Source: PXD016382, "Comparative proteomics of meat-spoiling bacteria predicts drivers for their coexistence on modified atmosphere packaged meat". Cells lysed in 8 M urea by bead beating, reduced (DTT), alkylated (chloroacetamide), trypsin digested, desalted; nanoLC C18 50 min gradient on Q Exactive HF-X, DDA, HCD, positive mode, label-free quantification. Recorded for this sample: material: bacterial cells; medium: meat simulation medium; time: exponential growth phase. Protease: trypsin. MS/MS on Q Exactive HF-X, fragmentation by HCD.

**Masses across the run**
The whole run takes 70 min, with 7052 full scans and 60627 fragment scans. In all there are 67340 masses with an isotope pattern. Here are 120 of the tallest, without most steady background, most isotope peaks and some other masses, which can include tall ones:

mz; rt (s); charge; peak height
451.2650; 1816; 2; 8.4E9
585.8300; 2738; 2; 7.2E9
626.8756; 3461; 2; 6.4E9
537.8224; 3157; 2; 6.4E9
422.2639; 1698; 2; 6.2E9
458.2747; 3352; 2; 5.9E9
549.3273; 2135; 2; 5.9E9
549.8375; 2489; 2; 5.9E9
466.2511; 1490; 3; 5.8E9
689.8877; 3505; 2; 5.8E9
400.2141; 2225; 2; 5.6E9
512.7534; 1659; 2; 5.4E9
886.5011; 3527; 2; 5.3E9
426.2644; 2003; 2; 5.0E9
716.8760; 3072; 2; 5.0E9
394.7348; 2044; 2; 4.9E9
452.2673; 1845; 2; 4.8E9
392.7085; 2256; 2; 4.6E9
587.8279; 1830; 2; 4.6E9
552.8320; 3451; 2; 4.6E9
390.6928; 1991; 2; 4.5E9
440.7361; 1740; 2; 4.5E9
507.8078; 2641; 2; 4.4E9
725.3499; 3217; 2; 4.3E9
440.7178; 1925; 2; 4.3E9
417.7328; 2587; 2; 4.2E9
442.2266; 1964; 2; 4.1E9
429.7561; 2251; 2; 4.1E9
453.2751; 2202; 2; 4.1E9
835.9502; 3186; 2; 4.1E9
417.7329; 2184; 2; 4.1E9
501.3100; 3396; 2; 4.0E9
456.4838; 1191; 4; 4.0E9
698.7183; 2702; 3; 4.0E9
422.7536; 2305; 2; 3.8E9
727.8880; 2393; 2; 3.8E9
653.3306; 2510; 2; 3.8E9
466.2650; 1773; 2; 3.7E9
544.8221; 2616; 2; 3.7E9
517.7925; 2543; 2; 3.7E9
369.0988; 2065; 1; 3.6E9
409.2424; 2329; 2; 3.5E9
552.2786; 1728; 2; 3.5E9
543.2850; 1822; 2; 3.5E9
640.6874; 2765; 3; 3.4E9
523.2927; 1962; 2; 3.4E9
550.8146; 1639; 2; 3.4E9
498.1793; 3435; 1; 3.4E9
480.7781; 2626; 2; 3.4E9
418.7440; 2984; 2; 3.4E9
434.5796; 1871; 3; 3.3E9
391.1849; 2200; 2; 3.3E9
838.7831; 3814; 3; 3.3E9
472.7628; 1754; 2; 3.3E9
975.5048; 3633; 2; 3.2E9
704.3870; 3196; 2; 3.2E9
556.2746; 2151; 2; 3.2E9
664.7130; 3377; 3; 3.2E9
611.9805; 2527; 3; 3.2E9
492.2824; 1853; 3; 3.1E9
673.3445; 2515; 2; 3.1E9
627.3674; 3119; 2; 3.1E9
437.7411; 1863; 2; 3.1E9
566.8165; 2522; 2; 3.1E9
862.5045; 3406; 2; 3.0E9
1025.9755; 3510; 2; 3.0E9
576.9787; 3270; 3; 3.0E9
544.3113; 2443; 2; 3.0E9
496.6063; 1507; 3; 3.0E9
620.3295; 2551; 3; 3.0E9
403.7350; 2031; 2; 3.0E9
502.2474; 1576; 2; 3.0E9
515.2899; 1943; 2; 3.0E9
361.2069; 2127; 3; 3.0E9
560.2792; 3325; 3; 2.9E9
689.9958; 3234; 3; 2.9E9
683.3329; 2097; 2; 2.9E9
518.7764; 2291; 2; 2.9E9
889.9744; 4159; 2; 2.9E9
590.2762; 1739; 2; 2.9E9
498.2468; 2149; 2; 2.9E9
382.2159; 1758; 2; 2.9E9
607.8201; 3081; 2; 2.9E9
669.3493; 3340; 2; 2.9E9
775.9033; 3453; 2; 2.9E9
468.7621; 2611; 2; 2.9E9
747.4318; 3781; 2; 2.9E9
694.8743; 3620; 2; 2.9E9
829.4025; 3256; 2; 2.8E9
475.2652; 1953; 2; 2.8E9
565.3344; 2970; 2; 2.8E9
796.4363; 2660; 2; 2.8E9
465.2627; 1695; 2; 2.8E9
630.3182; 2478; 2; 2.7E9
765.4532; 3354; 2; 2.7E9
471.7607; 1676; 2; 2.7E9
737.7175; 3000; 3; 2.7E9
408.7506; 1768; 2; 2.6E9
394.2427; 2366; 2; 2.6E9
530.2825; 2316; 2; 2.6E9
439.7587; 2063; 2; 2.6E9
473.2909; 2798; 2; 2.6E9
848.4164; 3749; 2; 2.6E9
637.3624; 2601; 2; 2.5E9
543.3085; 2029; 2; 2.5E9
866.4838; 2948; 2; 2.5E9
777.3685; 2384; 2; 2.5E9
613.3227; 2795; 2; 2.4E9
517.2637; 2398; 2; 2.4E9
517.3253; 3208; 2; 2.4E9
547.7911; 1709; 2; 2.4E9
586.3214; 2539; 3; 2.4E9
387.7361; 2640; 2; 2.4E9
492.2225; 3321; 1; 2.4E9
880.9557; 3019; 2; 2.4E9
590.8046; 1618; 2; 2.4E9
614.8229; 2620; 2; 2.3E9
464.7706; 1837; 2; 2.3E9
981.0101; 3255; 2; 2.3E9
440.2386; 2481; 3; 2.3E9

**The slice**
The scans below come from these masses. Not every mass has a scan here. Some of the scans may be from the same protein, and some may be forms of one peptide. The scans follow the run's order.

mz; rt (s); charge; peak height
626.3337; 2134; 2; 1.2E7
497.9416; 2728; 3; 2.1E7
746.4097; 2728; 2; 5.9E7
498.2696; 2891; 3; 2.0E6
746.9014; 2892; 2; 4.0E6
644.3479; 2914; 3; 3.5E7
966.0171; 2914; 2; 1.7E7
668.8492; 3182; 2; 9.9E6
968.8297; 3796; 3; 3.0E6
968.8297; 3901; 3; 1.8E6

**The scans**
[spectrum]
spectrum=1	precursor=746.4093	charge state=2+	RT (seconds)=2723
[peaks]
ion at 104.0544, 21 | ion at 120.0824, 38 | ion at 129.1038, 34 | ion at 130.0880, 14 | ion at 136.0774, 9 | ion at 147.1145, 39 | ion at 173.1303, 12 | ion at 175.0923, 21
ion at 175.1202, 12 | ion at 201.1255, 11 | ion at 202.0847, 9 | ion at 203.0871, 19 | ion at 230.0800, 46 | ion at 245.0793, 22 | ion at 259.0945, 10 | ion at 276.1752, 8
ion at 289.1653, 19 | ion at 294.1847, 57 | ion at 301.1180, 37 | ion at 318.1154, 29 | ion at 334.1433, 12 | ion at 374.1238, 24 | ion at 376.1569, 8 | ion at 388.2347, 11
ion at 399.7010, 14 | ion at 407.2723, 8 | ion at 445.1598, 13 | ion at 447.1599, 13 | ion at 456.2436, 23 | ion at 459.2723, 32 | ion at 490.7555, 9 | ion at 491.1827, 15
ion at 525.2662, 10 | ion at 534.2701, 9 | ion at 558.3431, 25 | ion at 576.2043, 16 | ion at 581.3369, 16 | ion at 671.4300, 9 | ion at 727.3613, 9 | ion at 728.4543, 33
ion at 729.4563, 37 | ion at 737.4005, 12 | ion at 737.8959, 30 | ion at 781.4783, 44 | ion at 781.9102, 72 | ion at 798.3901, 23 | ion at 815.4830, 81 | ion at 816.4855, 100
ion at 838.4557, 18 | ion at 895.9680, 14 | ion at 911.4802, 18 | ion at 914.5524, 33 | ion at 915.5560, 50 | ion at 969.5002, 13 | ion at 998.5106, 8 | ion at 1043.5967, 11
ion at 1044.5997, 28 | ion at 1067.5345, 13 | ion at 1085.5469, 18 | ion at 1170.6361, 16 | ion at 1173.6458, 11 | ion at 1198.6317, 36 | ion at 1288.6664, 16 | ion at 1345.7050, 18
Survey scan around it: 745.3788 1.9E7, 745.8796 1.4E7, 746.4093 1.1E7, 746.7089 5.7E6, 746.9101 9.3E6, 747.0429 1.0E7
Identified fragments: y(1) +K at 147.1145; y(2) +F at 294.1847; y(3) +L at 407.2723; y(5) +SS at 581.3369; b(6) at 727.3613; b(7) +A at 798.3901; b(7)²⁺ at 399.7010; b(8) +I at 911.4802; b(8)²⁺ at 456.2436; b(9) +S at 998.5106; b(10) +S at 1085.5469; b(11) +L at 1198.6317; b(12) +F at 1345.7050; y(1)-H2O at 129.1038; y(1)-NH3 at 130.0880; y(2)-H2O at 276.1752; b(9)-H2O²⁺ at 490.7555; b(10)-H2O at 1067.5345; b(10)-H2O²⁺ at 534.2701; a(11) at 1170.6361; parent-H2O²⁺ at 737.4005; parent-NH3²⁺ at 737.8959; Imm-F at 120.0824
First choice: RVNNNEAISSLFK 0.99
Another precursor seems to contribute: MADEEVSGLVAVNR, charge 2, m/z 745.38; its peaks: y(1) at 175.1202; b(2) at 203.0871; y(2) at 289.1653; b(3) at 318.1154; y(3) at 388.2347; b(4) at 447.1599; y(4) at 459.2723; y(5) at 558.3431; b(5) at 576.2043; y(6) at 671.4300; y(7) at 728.4543; y(8) at 815.4830; y(9) at 914.5524; y(10) at 1043.5967

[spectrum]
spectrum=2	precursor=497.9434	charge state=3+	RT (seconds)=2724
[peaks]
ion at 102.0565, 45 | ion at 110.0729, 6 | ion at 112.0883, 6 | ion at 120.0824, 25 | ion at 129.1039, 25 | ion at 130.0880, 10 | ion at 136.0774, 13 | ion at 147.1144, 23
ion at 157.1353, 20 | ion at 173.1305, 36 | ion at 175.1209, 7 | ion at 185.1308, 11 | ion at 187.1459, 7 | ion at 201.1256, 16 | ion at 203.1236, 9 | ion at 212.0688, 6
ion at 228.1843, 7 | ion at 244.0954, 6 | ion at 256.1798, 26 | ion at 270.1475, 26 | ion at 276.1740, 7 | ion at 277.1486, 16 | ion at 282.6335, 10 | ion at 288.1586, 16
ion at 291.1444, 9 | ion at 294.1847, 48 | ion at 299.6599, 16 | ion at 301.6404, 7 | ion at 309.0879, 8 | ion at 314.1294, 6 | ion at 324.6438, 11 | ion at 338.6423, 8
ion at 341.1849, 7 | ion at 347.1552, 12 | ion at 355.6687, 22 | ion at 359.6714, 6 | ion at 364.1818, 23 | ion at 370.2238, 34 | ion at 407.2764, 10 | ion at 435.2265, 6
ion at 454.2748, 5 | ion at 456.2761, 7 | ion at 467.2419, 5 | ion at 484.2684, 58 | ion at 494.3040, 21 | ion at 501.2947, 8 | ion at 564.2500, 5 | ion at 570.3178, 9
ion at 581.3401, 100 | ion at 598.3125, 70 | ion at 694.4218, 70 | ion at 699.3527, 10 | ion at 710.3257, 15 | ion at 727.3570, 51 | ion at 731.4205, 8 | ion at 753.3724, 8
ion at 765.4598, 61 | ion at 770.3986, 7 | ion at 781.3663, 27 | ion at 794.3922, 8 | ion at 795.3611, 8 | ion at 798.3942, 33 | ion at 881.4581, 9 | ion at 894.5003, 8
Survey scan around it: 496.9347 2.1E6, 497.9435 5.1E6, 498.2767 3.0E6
The same neutral mass as scan 1, at another charge and at about the same time. Shared peaks include that scan's b(6), b(7), y(1), y(2) and y(5).
Identified fragments: y(1) +K at 147.1144; y(2) +F at 294.1847; y(4) +SL at 494.3040; y(5) +S at 581.3401; y(6) +I at 694.4218; y(7) +A at 765.4598; y(8) +E at 894.5003; b(2) +RV at 256.1798; b(3) +N at 370.2238; b(4) +N at 484.2684; b(5) +N at 598.3125; b(5)²⁺ at 299.6599; b(6) +E at 727.3570; b(6)²⁺ at 364.1818; b(7) +A at 798.3942; y(1)-H2O at 129.1039; y(1)-NH3 at 130.0880; y(2)-H2O at 276.1740; b(4)-NH3 at 467.2419; b(5)-NH3²⁺ at 291.1444; b(6)-NH3 at 710.3257; b(6)-NH3²⁺ at 355.6687; b(7)-NH3 at 781.3663; a(2) at 228.1843; a(4) at 456.2761; a(5) at 570.3178; a(7) at 770.3986; internal AI-CO at 157.1353; internal IS-CO at 173.1305; internal AI at 185.1308; internal IS at 201.1256; internal NE at 244.0954; internal ISS-H2O at 270.1475; internal ISS at 288.1586; internal SSLF at 435.2265; Imm-E at 102.0565; Imm-R-NH3 at 112.0883; Imm-F at 120.0824
First choice: RVNNNEAISSLFK 0.99

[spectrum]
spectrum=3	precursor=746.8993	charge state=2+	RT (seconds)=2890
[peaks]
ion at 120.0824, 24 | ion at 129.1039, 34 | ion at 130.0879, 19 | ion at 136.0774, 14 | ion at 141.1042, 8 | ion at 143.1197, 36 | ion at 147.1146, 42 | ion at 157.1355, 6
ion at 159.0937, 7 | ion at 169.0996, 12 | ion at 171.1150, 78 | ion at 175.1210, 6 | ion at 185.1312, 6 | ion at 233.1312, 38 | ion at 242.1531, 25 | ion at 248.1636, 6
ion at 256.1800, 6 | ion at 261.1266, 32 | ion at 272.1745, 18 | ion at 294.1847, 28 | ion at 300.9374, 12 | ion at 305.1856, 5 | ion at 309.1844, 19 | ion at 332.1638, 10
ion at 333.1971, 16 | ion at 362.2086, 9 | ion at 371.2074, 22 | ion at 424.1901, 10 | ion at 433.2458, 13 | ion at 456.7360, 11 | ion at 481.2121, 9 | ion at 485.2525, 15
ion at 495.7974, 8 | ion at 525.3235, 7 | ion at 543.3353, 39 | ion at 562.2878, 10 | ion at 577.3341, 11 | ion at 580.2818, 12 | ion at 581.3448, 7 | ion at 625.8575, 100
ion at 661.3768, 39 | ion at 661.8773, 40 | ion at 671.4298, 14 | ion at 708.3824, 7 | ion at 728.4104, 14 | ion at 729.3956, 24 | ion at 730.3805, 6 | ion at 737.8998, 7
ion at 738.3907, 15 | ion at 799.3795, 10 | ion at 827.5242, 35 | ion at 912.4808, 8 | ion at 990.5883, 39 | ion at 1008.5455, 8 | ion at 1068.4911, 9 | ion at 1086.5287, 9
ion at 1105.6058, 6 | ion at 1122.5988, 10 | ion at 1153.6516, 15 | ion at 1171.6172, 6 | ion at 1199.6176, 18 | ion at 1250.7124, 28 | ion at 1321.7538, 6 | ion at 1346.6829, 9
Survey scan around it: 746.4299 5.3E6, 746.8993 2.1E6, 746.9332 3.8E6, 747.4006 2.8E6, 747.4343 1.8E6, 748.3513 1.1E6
Relative to scan 2, this peptide measures about 0.98 Da heavier. The peaks in common include that scan's b(2), y(1) and y(2). Moved by the same mass: that scan's b(3) to 371.2074, b(4) to 485.2525, b(7) to 799.3795.
Identified fragments: y(1) +K at 147.1146; y(2) +F at 294.1847; y(9) at 1008.5455; y(10) +N at 1122.5988; b(2) +RV at 256.1800; b(3) +N[+0.9840] at 371.2074; b(4) +N at 485.2525; b(7) +NEA at 799.3795; b(8)²⁺ +I at 456.7360; b(10) +SS at 1086.5287; b(11) +L at 1199.6176; b(12) +F at 1346.6829; y(1)-H2O at 129.1039; y(1)-NH3 at 130.0879; a(11) at 1171.6172; parent-H2O²⁺ at 737.8998; parent-NH3²⁺ at 738.3907; Imm-F at 120.0824
First choice: RVN[+0.9840]NNEAISSLFK 0.95

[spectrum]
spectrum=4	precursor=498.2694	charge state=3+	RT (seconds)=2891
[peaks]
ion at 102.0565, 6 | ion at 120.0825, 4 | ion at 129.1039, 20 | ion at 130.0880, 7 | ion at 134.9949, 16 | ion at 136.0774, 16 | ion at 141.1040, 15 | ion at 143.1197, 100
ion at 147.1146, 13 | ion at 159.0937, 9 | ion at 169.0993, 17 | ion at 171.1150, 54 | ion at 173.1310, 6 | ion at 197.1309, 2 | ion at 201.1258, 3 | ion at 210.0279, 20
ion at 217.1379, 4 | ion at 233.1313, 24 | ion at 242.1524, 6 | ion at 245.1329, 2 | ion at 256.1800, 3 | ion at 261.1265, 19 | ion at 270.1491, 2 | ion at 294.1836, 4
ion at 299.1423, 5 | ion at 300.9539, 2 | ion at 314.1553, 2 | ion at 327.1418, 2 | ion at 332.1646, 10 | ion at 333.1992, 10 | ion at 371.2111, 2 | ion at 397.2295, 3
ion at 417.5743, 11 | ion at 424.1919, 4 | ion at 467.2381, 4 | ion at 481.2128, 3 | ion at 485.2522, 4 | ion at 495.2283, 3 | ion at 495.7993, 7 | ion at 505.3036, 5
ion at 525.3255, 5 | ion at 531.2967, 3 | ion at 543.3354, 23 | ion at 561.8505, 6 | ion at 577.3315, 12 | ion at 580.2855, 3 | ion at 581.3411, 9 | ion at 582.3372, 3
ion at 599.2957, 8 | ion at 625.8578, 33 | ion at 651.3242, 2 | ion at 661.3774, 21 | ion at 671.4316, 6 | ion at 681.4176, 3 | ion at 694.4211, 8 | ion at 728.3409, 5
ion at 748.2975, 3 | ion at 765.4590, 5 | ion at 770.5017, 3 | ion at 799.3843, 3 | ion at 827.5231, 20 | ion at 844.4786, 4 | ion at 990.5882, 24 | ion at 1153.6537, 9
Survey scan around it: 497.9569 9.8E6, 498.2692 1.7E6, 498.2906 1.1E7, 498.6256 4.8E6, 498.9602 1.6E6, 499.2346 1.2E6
The same neutral mass as scan 3, at another charge and at about the same time. Recurring here: that scan's b(2), b(3), b(4), b(7), y(1) and y(2).
Identified fragments: y(1) +K at 147.1146; y(2) +F at 294.1836; y(5) +SSL at 581.3411; y(6) +I at 694.4211; y(7) +A at 765.4590; b(2) +RV at 256.1800; b(3) +N[+0.9840] at 371.2111; b(4) +N at 485.2522; b(5) +N at 599.2957; b(6) +E at 728.3409; b(7) +A at 799.3843; y(1)-H2O at 129.1039; y(1)-NH3 at 130.0880; b(4)-H2O at 467.2381; Imm-E at 102.0565; Imm-F at 120.0825
First choice: RVN[+0.9840]NNEAISSLFK 0.70; RVNN[+0.9840]NEAISSLFK 0.15

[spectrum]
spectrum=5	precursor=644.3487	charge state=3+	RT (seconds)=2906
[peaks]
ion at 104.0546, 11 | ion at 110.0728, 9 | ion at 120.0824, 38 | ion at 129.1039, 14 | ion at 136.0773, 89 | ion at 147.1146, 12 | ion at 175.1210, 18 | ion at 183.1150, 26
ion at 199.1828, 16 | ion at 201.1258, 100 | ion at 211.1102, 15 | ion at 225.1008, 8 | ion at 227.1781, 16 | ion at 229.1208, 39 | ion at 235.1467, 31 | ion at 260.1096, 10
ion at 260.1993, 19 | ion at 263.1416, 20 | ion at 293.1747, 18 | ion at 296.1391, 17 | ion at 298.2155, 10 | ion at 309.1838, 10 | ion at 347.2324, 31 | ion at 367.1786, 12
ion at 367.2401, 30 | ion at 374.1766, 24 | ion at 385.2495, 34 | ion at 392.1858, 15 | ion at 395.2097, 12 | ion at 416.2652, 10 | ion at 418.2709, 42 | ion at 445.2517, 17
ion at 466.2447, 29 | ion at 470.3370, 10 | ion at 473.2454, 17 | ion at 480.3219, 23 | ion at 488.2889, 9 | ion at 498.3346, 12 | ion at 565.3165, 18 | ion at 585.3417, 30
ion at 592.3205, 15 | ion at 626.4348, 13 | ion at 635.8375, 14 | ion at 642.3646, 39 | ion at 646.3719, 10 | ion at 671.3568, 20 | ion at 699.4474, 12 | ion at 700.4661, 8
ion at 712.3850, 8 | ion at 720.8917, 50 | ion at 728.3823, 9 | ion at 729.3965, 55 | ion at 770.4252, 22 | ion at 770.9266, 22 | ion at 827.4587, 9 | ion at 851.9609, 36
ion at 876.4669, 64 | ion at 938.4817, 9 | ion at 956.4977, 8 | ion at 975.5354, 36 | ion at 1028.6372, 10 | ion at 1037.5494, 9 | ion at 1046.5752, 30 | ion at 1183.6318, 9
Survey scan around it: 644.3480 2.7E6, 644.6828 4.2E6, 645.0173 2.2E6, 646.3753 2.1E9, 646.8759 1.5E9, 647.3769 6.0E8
Identified fragments: y(1) +R at 175.1210; y(4) +AIE at 488.2889; y(5) +P at 585.3417; y(5)²⁺ at 293.1747; y(6) +G at 642.3646; y(7) +S at 729.3965; y(8) +F at 876.4669; y(9) +V at 975.5354; y(10) +A at 1046.5752; y(11) +H at 1183.6318; y(11)²⁺ at 592.3205; y(12)²⁺ +S at 635.8375; y(13)²⁺ +A at 671.3568; y(14)²⁺ +V at 720.8917; y(15)²⁺ +V at 770.4252; y(16)²⁺ +Y at 851.9609; b(2) +EV at 229.1208; b(3) +Y at 392.1858; b(9) at 956.4977; b(2)-H2O at 211.1102; b(3)-H2O at 374.1766; b(4)-H2O at 473.2454; b(9)-H2O at 938.4817; b(10)-H2O at 1037.5494; a(2) at 201.1258; internal SH at 225.1008; internal VY-CO at 235.1467; internal VY at 263.1416; internal ASH at 296.1391; internal ASHA at 367.1786; internal VASH at 395.2097; Imm-H at 110.0728; Imm-F at 120.0824; Imm-Y at 136.0773; y(15)²⁺ isotope at 770.9266
First choice: EVYVVASHAVFSGPAIER 0.99

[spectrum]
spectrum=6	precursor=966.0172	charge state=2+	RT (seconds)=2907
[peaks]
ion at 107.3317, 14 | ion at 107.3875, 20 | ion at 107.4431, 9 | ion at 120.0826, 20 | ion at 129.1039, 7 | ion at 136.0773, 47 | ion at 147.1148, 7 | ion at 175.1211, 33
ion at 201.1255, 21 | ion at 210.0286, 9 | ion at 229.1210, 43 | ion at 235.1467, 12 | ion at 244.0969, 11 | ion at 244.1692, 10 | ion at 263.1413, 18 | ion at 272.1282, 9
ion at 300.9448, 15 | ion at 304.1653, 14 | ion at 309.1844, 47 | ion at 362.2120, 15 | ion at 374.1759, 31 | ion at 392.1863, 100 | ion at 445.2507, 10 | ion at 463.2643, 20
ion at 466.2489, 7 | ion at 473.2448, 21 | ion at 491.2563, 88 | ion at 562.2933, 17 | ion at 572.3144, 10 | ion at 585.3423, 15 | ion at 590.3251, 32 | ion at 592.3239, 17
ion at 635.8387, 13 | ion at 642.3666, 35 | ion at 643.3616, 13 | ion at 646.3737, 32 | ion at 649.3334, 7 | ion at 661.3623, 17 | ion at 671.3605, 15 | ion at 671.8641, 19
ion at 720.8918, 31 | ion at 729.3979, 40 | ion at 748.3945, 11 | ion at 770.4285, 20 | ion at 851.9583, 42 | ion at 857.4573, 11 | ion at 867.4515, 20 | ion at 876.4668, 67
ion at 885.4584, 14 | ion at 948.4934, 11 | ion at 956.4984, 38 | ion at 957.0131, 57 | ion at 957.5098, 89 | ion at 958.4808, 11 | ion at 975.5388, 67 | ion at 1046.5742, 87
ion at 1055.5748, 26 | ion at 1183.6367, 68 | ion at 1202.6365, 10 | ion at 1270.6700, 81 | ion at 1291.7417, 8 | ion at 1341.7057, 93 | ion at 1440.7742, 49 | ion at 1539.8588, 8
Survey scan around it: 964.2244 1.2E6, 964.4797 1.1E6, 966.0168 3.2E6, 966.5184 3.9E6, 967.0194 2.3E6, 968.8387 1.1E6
Same neutral mass as scan 5, in a different charge state and at about the same time. Recurring here: that scan's y(10), y(11), y(11)²⁺, y(12)²⁺, y(13)²⁺, y(14)²⁺, y(15)²⁺ and y(16)²⁺.
Identified fragments: y(1) +R at 175.1211; y(2) +E at 304.1653; y(5) +PAI at 585.3423; y(6) +G at 642.3666; y(7) +S at 729.3979; y(8) +F at 876.4668; y(9) +V at 975.5388; y(10) +A at 1046.5742; y(11) +H at 1183.6367; y(11)²⁺ at 592.3239; y(12) +S at 1270.6700; y(12)²⁺ at 635.8387; y(13) +A at 1341.7057; y(13)²⁺ at 671.3605; y(14) +V at 1440.7742; y(14)²⁺ at 720.8918; y(15) +V at 1539.8588; y(15)²⁺ at 770.4285; y(16)²⁺ +Y at 851.9583; b(2) +EV at 229.1210; b(3) +Y at 392.1863; b(4) +V at 491.2563; b(5) +V at 590.3251; b(6) +A at 661.3623; b(7) +S at 748.3945; b(8) +H at 885.4584; b(9) +A at 956.4984; b(10) +V at 1055.5748; b(11) +F at 1202.6365; b(3)-H2O at 374.1759; b(4)-H2O at 473.2448; b(5)-H2O at 572.3144; b(8)-H2O at 867.4515; a(2) at 201.1255; a(4) at 463.2643; a(8) at 857.4573; parent-H2O²⁺ at 957.0131; parent-NH3²⁺ at 957.5098; internal VY-CO at 235.1467; internal VY at 263.1413; internal VYV at 362.2120; Imm-F at 120.0826; Imm-Y at 136.0773; y(13)²⁺ isotope at 671.8641
First choice: EVYVVASHAVFSGPAIER 0.99

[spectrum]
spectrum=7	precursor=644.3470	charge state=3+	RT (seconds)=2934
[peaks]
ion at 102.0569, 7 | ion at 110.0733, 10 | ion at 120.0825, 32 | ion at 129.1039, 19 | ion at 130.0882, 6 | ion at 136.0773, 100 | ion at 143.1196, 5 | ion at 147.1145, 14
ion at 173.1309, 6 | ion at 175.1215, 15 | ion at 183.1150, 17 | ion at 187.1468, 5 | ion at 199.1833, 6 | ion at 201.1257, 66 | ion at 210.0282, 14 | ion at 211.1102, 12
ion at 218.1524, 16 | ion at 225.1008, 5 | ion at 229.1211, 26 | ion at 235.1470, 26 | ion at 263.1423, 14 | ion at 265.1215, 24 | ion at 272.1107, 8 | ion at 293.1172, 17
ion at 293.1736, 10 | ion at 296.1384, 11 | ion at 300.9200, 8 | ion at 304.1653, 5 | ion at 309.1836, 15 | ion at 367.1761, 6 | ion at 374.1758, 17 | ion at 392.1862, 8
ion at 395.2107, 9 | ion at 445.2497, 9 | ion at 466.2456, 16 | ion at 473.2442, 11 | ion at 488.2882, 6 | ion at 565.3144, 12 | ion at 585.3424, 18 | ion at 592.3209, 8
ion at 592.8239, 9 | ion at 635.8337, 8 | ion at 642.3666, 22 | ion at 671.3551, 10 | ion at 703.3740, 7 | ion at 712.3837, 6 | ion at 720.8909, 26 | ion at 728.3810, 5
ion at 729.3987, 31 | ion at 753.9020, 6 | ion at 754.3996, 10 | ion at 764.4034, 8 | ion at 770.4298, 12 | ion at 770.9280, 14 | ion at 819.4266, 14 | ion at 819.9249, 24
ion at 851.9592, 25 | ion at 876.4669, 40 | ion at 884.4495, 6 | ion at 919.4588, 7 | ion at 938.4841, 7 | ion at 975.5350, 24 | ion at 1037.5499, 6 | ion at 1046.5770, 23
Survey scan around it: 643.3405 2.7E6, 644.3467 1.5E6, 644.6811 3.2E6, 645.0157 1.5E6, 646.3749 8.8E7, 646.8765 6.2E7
Same neutral mass as scan 6, at another charge and at about the same time. Shared peaks include scan 6's y(9), y(10), y(11)²⁺, y(12)²⁺, y(13)²⁺, y(14)²⁺, y(15)²⁺ and y(16)²⁺.
Identified fragments: y(1) +R at 175.1215; y(2) +E at 304.1653; y(4) +AI at 488.2882; y(5) +P at 585.3424; y(5)²⁺ at 293.1736; y(6) +G at 642.3666; y(7) +S at 729.3987; y(8) +F at 876.4669; y(9) +V at 975.5350; y(10) +A at 1046.5770; y(11)²⁺ +H at 592.3209; y(12)²⁺ +S at 635.8337; y(13)²⁺ +A at 671.3551; y(14)²⁺ +V at 720.8909; y(15)²⁺ +V at 770.4298; y(16)²⁺ +Y at 851.9592; b(2) +EV at 229.1211; b(3) +Y at 392.1862; y(14)-NH3²⁺ at 712.3837; b(2)-H2O at 211.1102; b(3)-H2O at 374.1758; b(4)-H2O at 473.2442; b(9)-H2O at 938.4841; b(10)-H2O at 1037.5499; a(1) at 102.0569; a(2) at 201.1257; internal SH at 225.1008; internal VY-CO at 235.1470; internal VY at 263.1423; internal ASH at 296.1384; internal ASHA at 367.1761; internal VASH at 395.2107; Imm-H at 110.0733; Imm-F at 120.0825; Imm-Y at 136.0773; y(11)²⁺ isotope at 592.8239; y(15)²⁺ isotope at 770.9280
First choice: EVYVVASHAVFSGPAIER 0.99

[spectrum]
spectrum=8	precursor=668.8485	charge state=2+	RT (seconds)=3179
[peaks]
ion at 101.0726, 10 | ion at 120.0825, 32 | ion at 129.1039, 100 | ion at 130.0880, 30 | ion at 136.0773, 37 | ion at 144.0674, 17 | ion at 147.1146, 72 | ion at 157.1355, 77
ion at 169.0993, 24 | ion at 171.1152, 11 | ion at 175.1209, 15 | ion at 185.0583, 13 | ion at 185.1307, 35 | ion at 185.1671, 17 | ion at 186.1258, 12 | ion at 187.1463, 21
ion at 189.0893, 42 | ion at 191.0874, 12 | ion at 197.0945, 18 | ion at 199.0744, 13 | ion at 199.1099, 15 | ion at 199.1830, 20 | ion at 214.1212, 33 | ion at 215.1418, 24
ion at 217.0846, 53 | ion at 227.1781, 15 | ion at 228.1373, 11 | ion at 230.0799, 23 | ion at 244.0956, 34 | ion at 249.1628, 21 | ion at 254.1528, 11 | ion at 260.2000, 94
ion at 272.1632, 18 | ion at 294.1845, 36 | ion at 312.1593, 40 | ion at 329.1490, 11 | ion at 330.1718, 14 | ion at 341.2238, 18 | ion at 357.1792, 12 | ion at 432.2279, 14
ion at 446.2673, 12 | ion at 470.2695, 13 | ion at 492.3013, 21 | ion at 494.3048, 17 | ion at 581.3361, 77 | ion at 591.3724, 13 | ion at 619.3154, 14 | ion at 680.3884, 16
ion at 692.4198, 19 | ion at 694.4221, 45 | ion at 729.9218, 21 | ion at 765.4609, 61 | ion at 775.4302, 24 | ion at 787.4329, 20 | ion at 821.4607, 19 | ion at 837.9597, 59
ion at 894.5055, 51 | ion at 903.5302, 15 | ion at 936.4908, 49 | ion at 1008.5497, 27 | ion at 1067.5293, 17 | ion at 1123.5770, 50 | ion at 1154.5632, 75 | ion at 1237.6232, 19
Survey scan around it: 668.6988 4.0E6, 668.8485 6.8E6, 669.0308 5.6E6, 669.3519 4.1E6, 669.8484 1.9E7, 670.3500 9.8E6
Compared with scan 3, this peptide measures about 156.10 Da lighter. Shared peaks include that scan's y(1), y(2) and y(9). Moved by the same mass: scan 3's b(4) to 329.1490 (b(3) here).
Identified fragments: y(1) +K at 147.1146; y(2) +F at 294.1845; y(4) +SL at 494.3048; y(5) +S at 581.3361; y(6) +I at 694.4221; y(7) +A at 765.4609; y(8) +E at 894.5055; y(9) +N at 1008.5497; y(10) +N[+0.9840] at 1123.5770; y(11) +N at 1237.6232; y(11)²⁺ at 619.3154; b(2) +VN at 214.1212; b(3) +N[+0.9840] at 329.1490; y(1)-H2O at 129.1039; y(1)-NH3 at 130.0880; b(2)-NH3 at 197.0945; a(2) at 186.1258; internal AIS-H2O at 254.1528; internal AIS at 272.1632; Imm-F at 120.0825
First choice: VNN[+0.9840]NEAISSLFK 0.99

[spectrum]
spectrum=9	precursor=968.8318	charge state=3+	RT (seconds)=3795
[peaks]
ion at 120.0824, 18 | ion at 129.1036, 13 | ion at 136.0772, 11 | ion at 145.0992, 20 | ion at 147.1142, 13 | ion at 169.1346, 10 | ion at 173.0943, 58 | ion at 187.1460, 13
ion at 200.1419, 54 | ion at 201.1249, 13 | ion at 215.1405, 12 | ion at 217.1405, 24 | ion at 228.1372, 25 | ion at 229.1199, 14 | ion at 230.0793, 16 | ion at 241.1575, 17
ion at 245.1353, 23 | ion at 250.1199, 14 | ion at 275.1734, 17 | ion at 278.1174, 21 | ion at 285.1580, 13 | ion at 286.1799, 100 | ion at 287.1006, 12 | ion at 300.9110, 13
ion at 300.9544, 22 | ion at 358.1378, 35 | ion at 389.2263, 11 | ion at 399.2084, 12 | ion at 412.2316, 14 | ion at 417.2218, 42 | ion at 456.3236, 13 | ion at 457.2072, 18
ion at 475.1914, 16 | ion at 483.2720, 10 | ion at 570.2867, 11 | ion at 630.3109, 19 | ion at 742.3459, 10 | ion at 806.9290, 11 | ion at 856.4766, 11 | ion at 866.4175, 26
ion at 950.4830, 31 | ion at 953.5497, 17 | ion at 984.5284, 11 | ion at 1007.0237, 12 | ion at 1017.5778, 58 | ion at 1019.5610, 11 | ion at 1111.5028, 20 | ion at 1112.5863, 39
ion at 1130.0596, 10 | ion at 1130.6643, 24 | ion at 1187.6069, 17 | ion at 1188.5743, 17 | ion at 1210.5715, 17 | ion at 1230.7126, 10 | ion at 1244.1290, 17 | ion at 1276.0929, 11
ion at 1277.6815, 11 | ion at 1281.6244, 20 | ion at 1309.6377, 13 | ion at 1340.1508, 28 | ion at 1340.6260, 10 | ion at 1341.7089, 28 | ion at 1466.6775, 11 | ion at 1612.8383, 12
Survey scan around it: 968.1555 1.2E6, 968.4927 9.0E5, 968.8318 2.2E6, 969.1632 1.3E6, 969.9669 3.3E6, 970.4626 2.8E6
Identified fragments: y(1) +K at 147.1142; y(3) +GA at 275.1734; y(4) +H at 412.2316; y(5) +A at 483.2720; y(6) +M[+15.9949] at 630.3109; y(8) +LI at 856.4766; y(9) +Q at 984.5284; y(11) +GA at 1112.5863; y(13) +TQ at 1341.7089; y(16) +GTI at 1612.8383; y(16)²⁺ at 806.9290; y(19)²⁺ +DTA at 950.4830; y(20)²⁺ +I at 1007.0237; y(22)²⁺ +DM at 1130.0596; y(24)²⁺ +ID at 1244.1290; y(25)²⁺ +M at 1309.6377; b(2) +TA at 173.0943; b(3) +I at 286.1799; b(4) +M at 417.2218; y(1)-H2O at 129.1036; y(2)-H2O at 200.1419; y(2)-NH3 at 201.1249; b(4)-H2O at 399.2084; b(7)-H2O at 742.3459; a(2) at 145.0992; a(4) at 389.2263; internal TI-CO at 187.1460; internal TI at 215.1405; internal IM-CO at 217.1405; internal ID at 229.1199; internal IM at 245.1353; internal MIDD at 475.1914
First choice: TAIMIDDMIDTAGTITQGAQLIM[+15.9949]AHGAK via the M+1 peak 0.99

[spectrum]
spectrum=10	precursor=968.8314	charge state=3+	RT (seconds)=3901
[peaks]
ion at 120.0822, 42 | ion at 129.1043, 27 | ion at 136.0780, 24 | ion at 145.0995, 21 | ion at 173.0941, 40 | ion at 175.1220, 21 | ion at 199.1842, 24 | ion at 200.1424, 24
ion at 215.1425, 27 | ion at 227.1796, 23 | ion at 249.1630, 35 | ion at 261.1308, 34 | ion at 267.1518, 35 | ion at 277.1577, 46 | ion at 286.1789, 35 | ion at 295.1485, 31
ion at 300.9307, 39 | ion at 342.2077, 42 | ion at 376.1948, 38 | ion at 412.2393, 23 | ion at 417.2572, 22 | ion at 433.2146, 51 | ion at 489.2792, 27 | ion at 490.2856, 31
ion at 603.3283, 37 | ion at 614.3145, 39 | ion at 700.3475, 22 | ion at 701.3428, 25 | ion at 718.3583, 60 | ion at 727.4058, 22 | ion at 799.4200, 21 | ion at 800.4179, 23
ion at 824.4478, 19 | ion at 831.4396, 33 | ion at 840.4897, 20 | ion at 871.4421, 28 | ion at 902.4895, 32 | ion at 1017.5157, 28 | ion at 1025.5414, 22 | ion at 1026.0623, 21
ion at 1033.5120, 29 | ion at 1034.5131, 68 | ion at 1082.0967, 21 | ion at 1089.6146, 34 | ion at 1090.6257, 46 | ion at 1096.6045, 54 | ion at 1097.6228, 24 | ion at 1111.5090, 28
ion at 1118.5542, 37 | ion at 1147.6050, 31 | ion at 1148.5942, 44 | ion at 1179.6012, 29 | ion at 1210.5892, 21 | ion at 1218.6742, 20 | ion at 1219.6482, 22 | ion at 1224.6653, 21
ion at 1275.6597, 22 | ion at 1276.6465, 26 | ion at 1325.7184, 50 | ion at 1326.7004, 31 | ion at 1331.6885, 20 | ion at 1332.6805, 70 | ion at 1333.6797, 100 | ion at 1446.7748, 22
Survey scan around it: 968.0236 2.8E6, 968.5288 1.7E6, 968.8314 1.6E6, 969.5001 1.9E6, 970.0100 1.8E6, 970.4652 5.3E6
Identified fragments: y(4) at 412.2393; y(6) +MA at 614.3145; y(7) +I at 727.4058; y(8) +L at 840.4897; y(11) +GAQ at 1096.6045; y(12) +Q at 1224.6653; y(13) +T at 1325.7184; b(2) +TA at 173.0941; b(3) +I at 286.1789; b(4) +M[+15.9949] at 433.2146; y(1)-H2O at 129.1043; y(2)-H2O at 200.1424; a(2) at 145.0995
First choice: TAIM[+15.9949]IDDMIDTAGTITQGAQLIMAHGAK via the M+1 peak 0.85

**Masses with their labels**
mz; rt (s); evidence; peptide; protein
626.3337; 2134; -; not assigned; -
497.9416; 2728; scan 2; RVNNNEAISSLFK; prs
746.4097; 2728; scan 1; RVNNNEAISSLFK; prs
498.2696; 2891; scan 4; RVN[+0.9840]NNEAISSLFK (site uncertain); prs
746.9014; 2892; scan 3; RVN[+0.9840]NNEAISSLFK; prs
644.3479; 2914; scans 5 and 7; EVYVVASHAVFSGPAIER; prs
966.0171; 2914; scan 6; EVYVVASHAVFSGPAIER; prs
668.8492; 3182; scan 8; VNN[+0.9840]NEAISSLFK; prs
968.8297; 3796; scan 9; TAIMIDDMIDTAGTITQGAQLIM[+15.9949]AHGAK via the M+1 peak; prs
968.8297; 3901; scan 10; TAIM[+15.9949]IDDMIDTAGTITQGAQLIMAHGAK via the M+1 peak; prs

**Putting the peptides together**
- Scans 1, 2, 3, 4, 5, 6, 7, 8, 9 and 10: 4 peptides of Ribose-phosphate pyrophosphokinase (prs, A0AB35G0R1). These scans cover residues 220-265 and 306-318 of its 326 residues.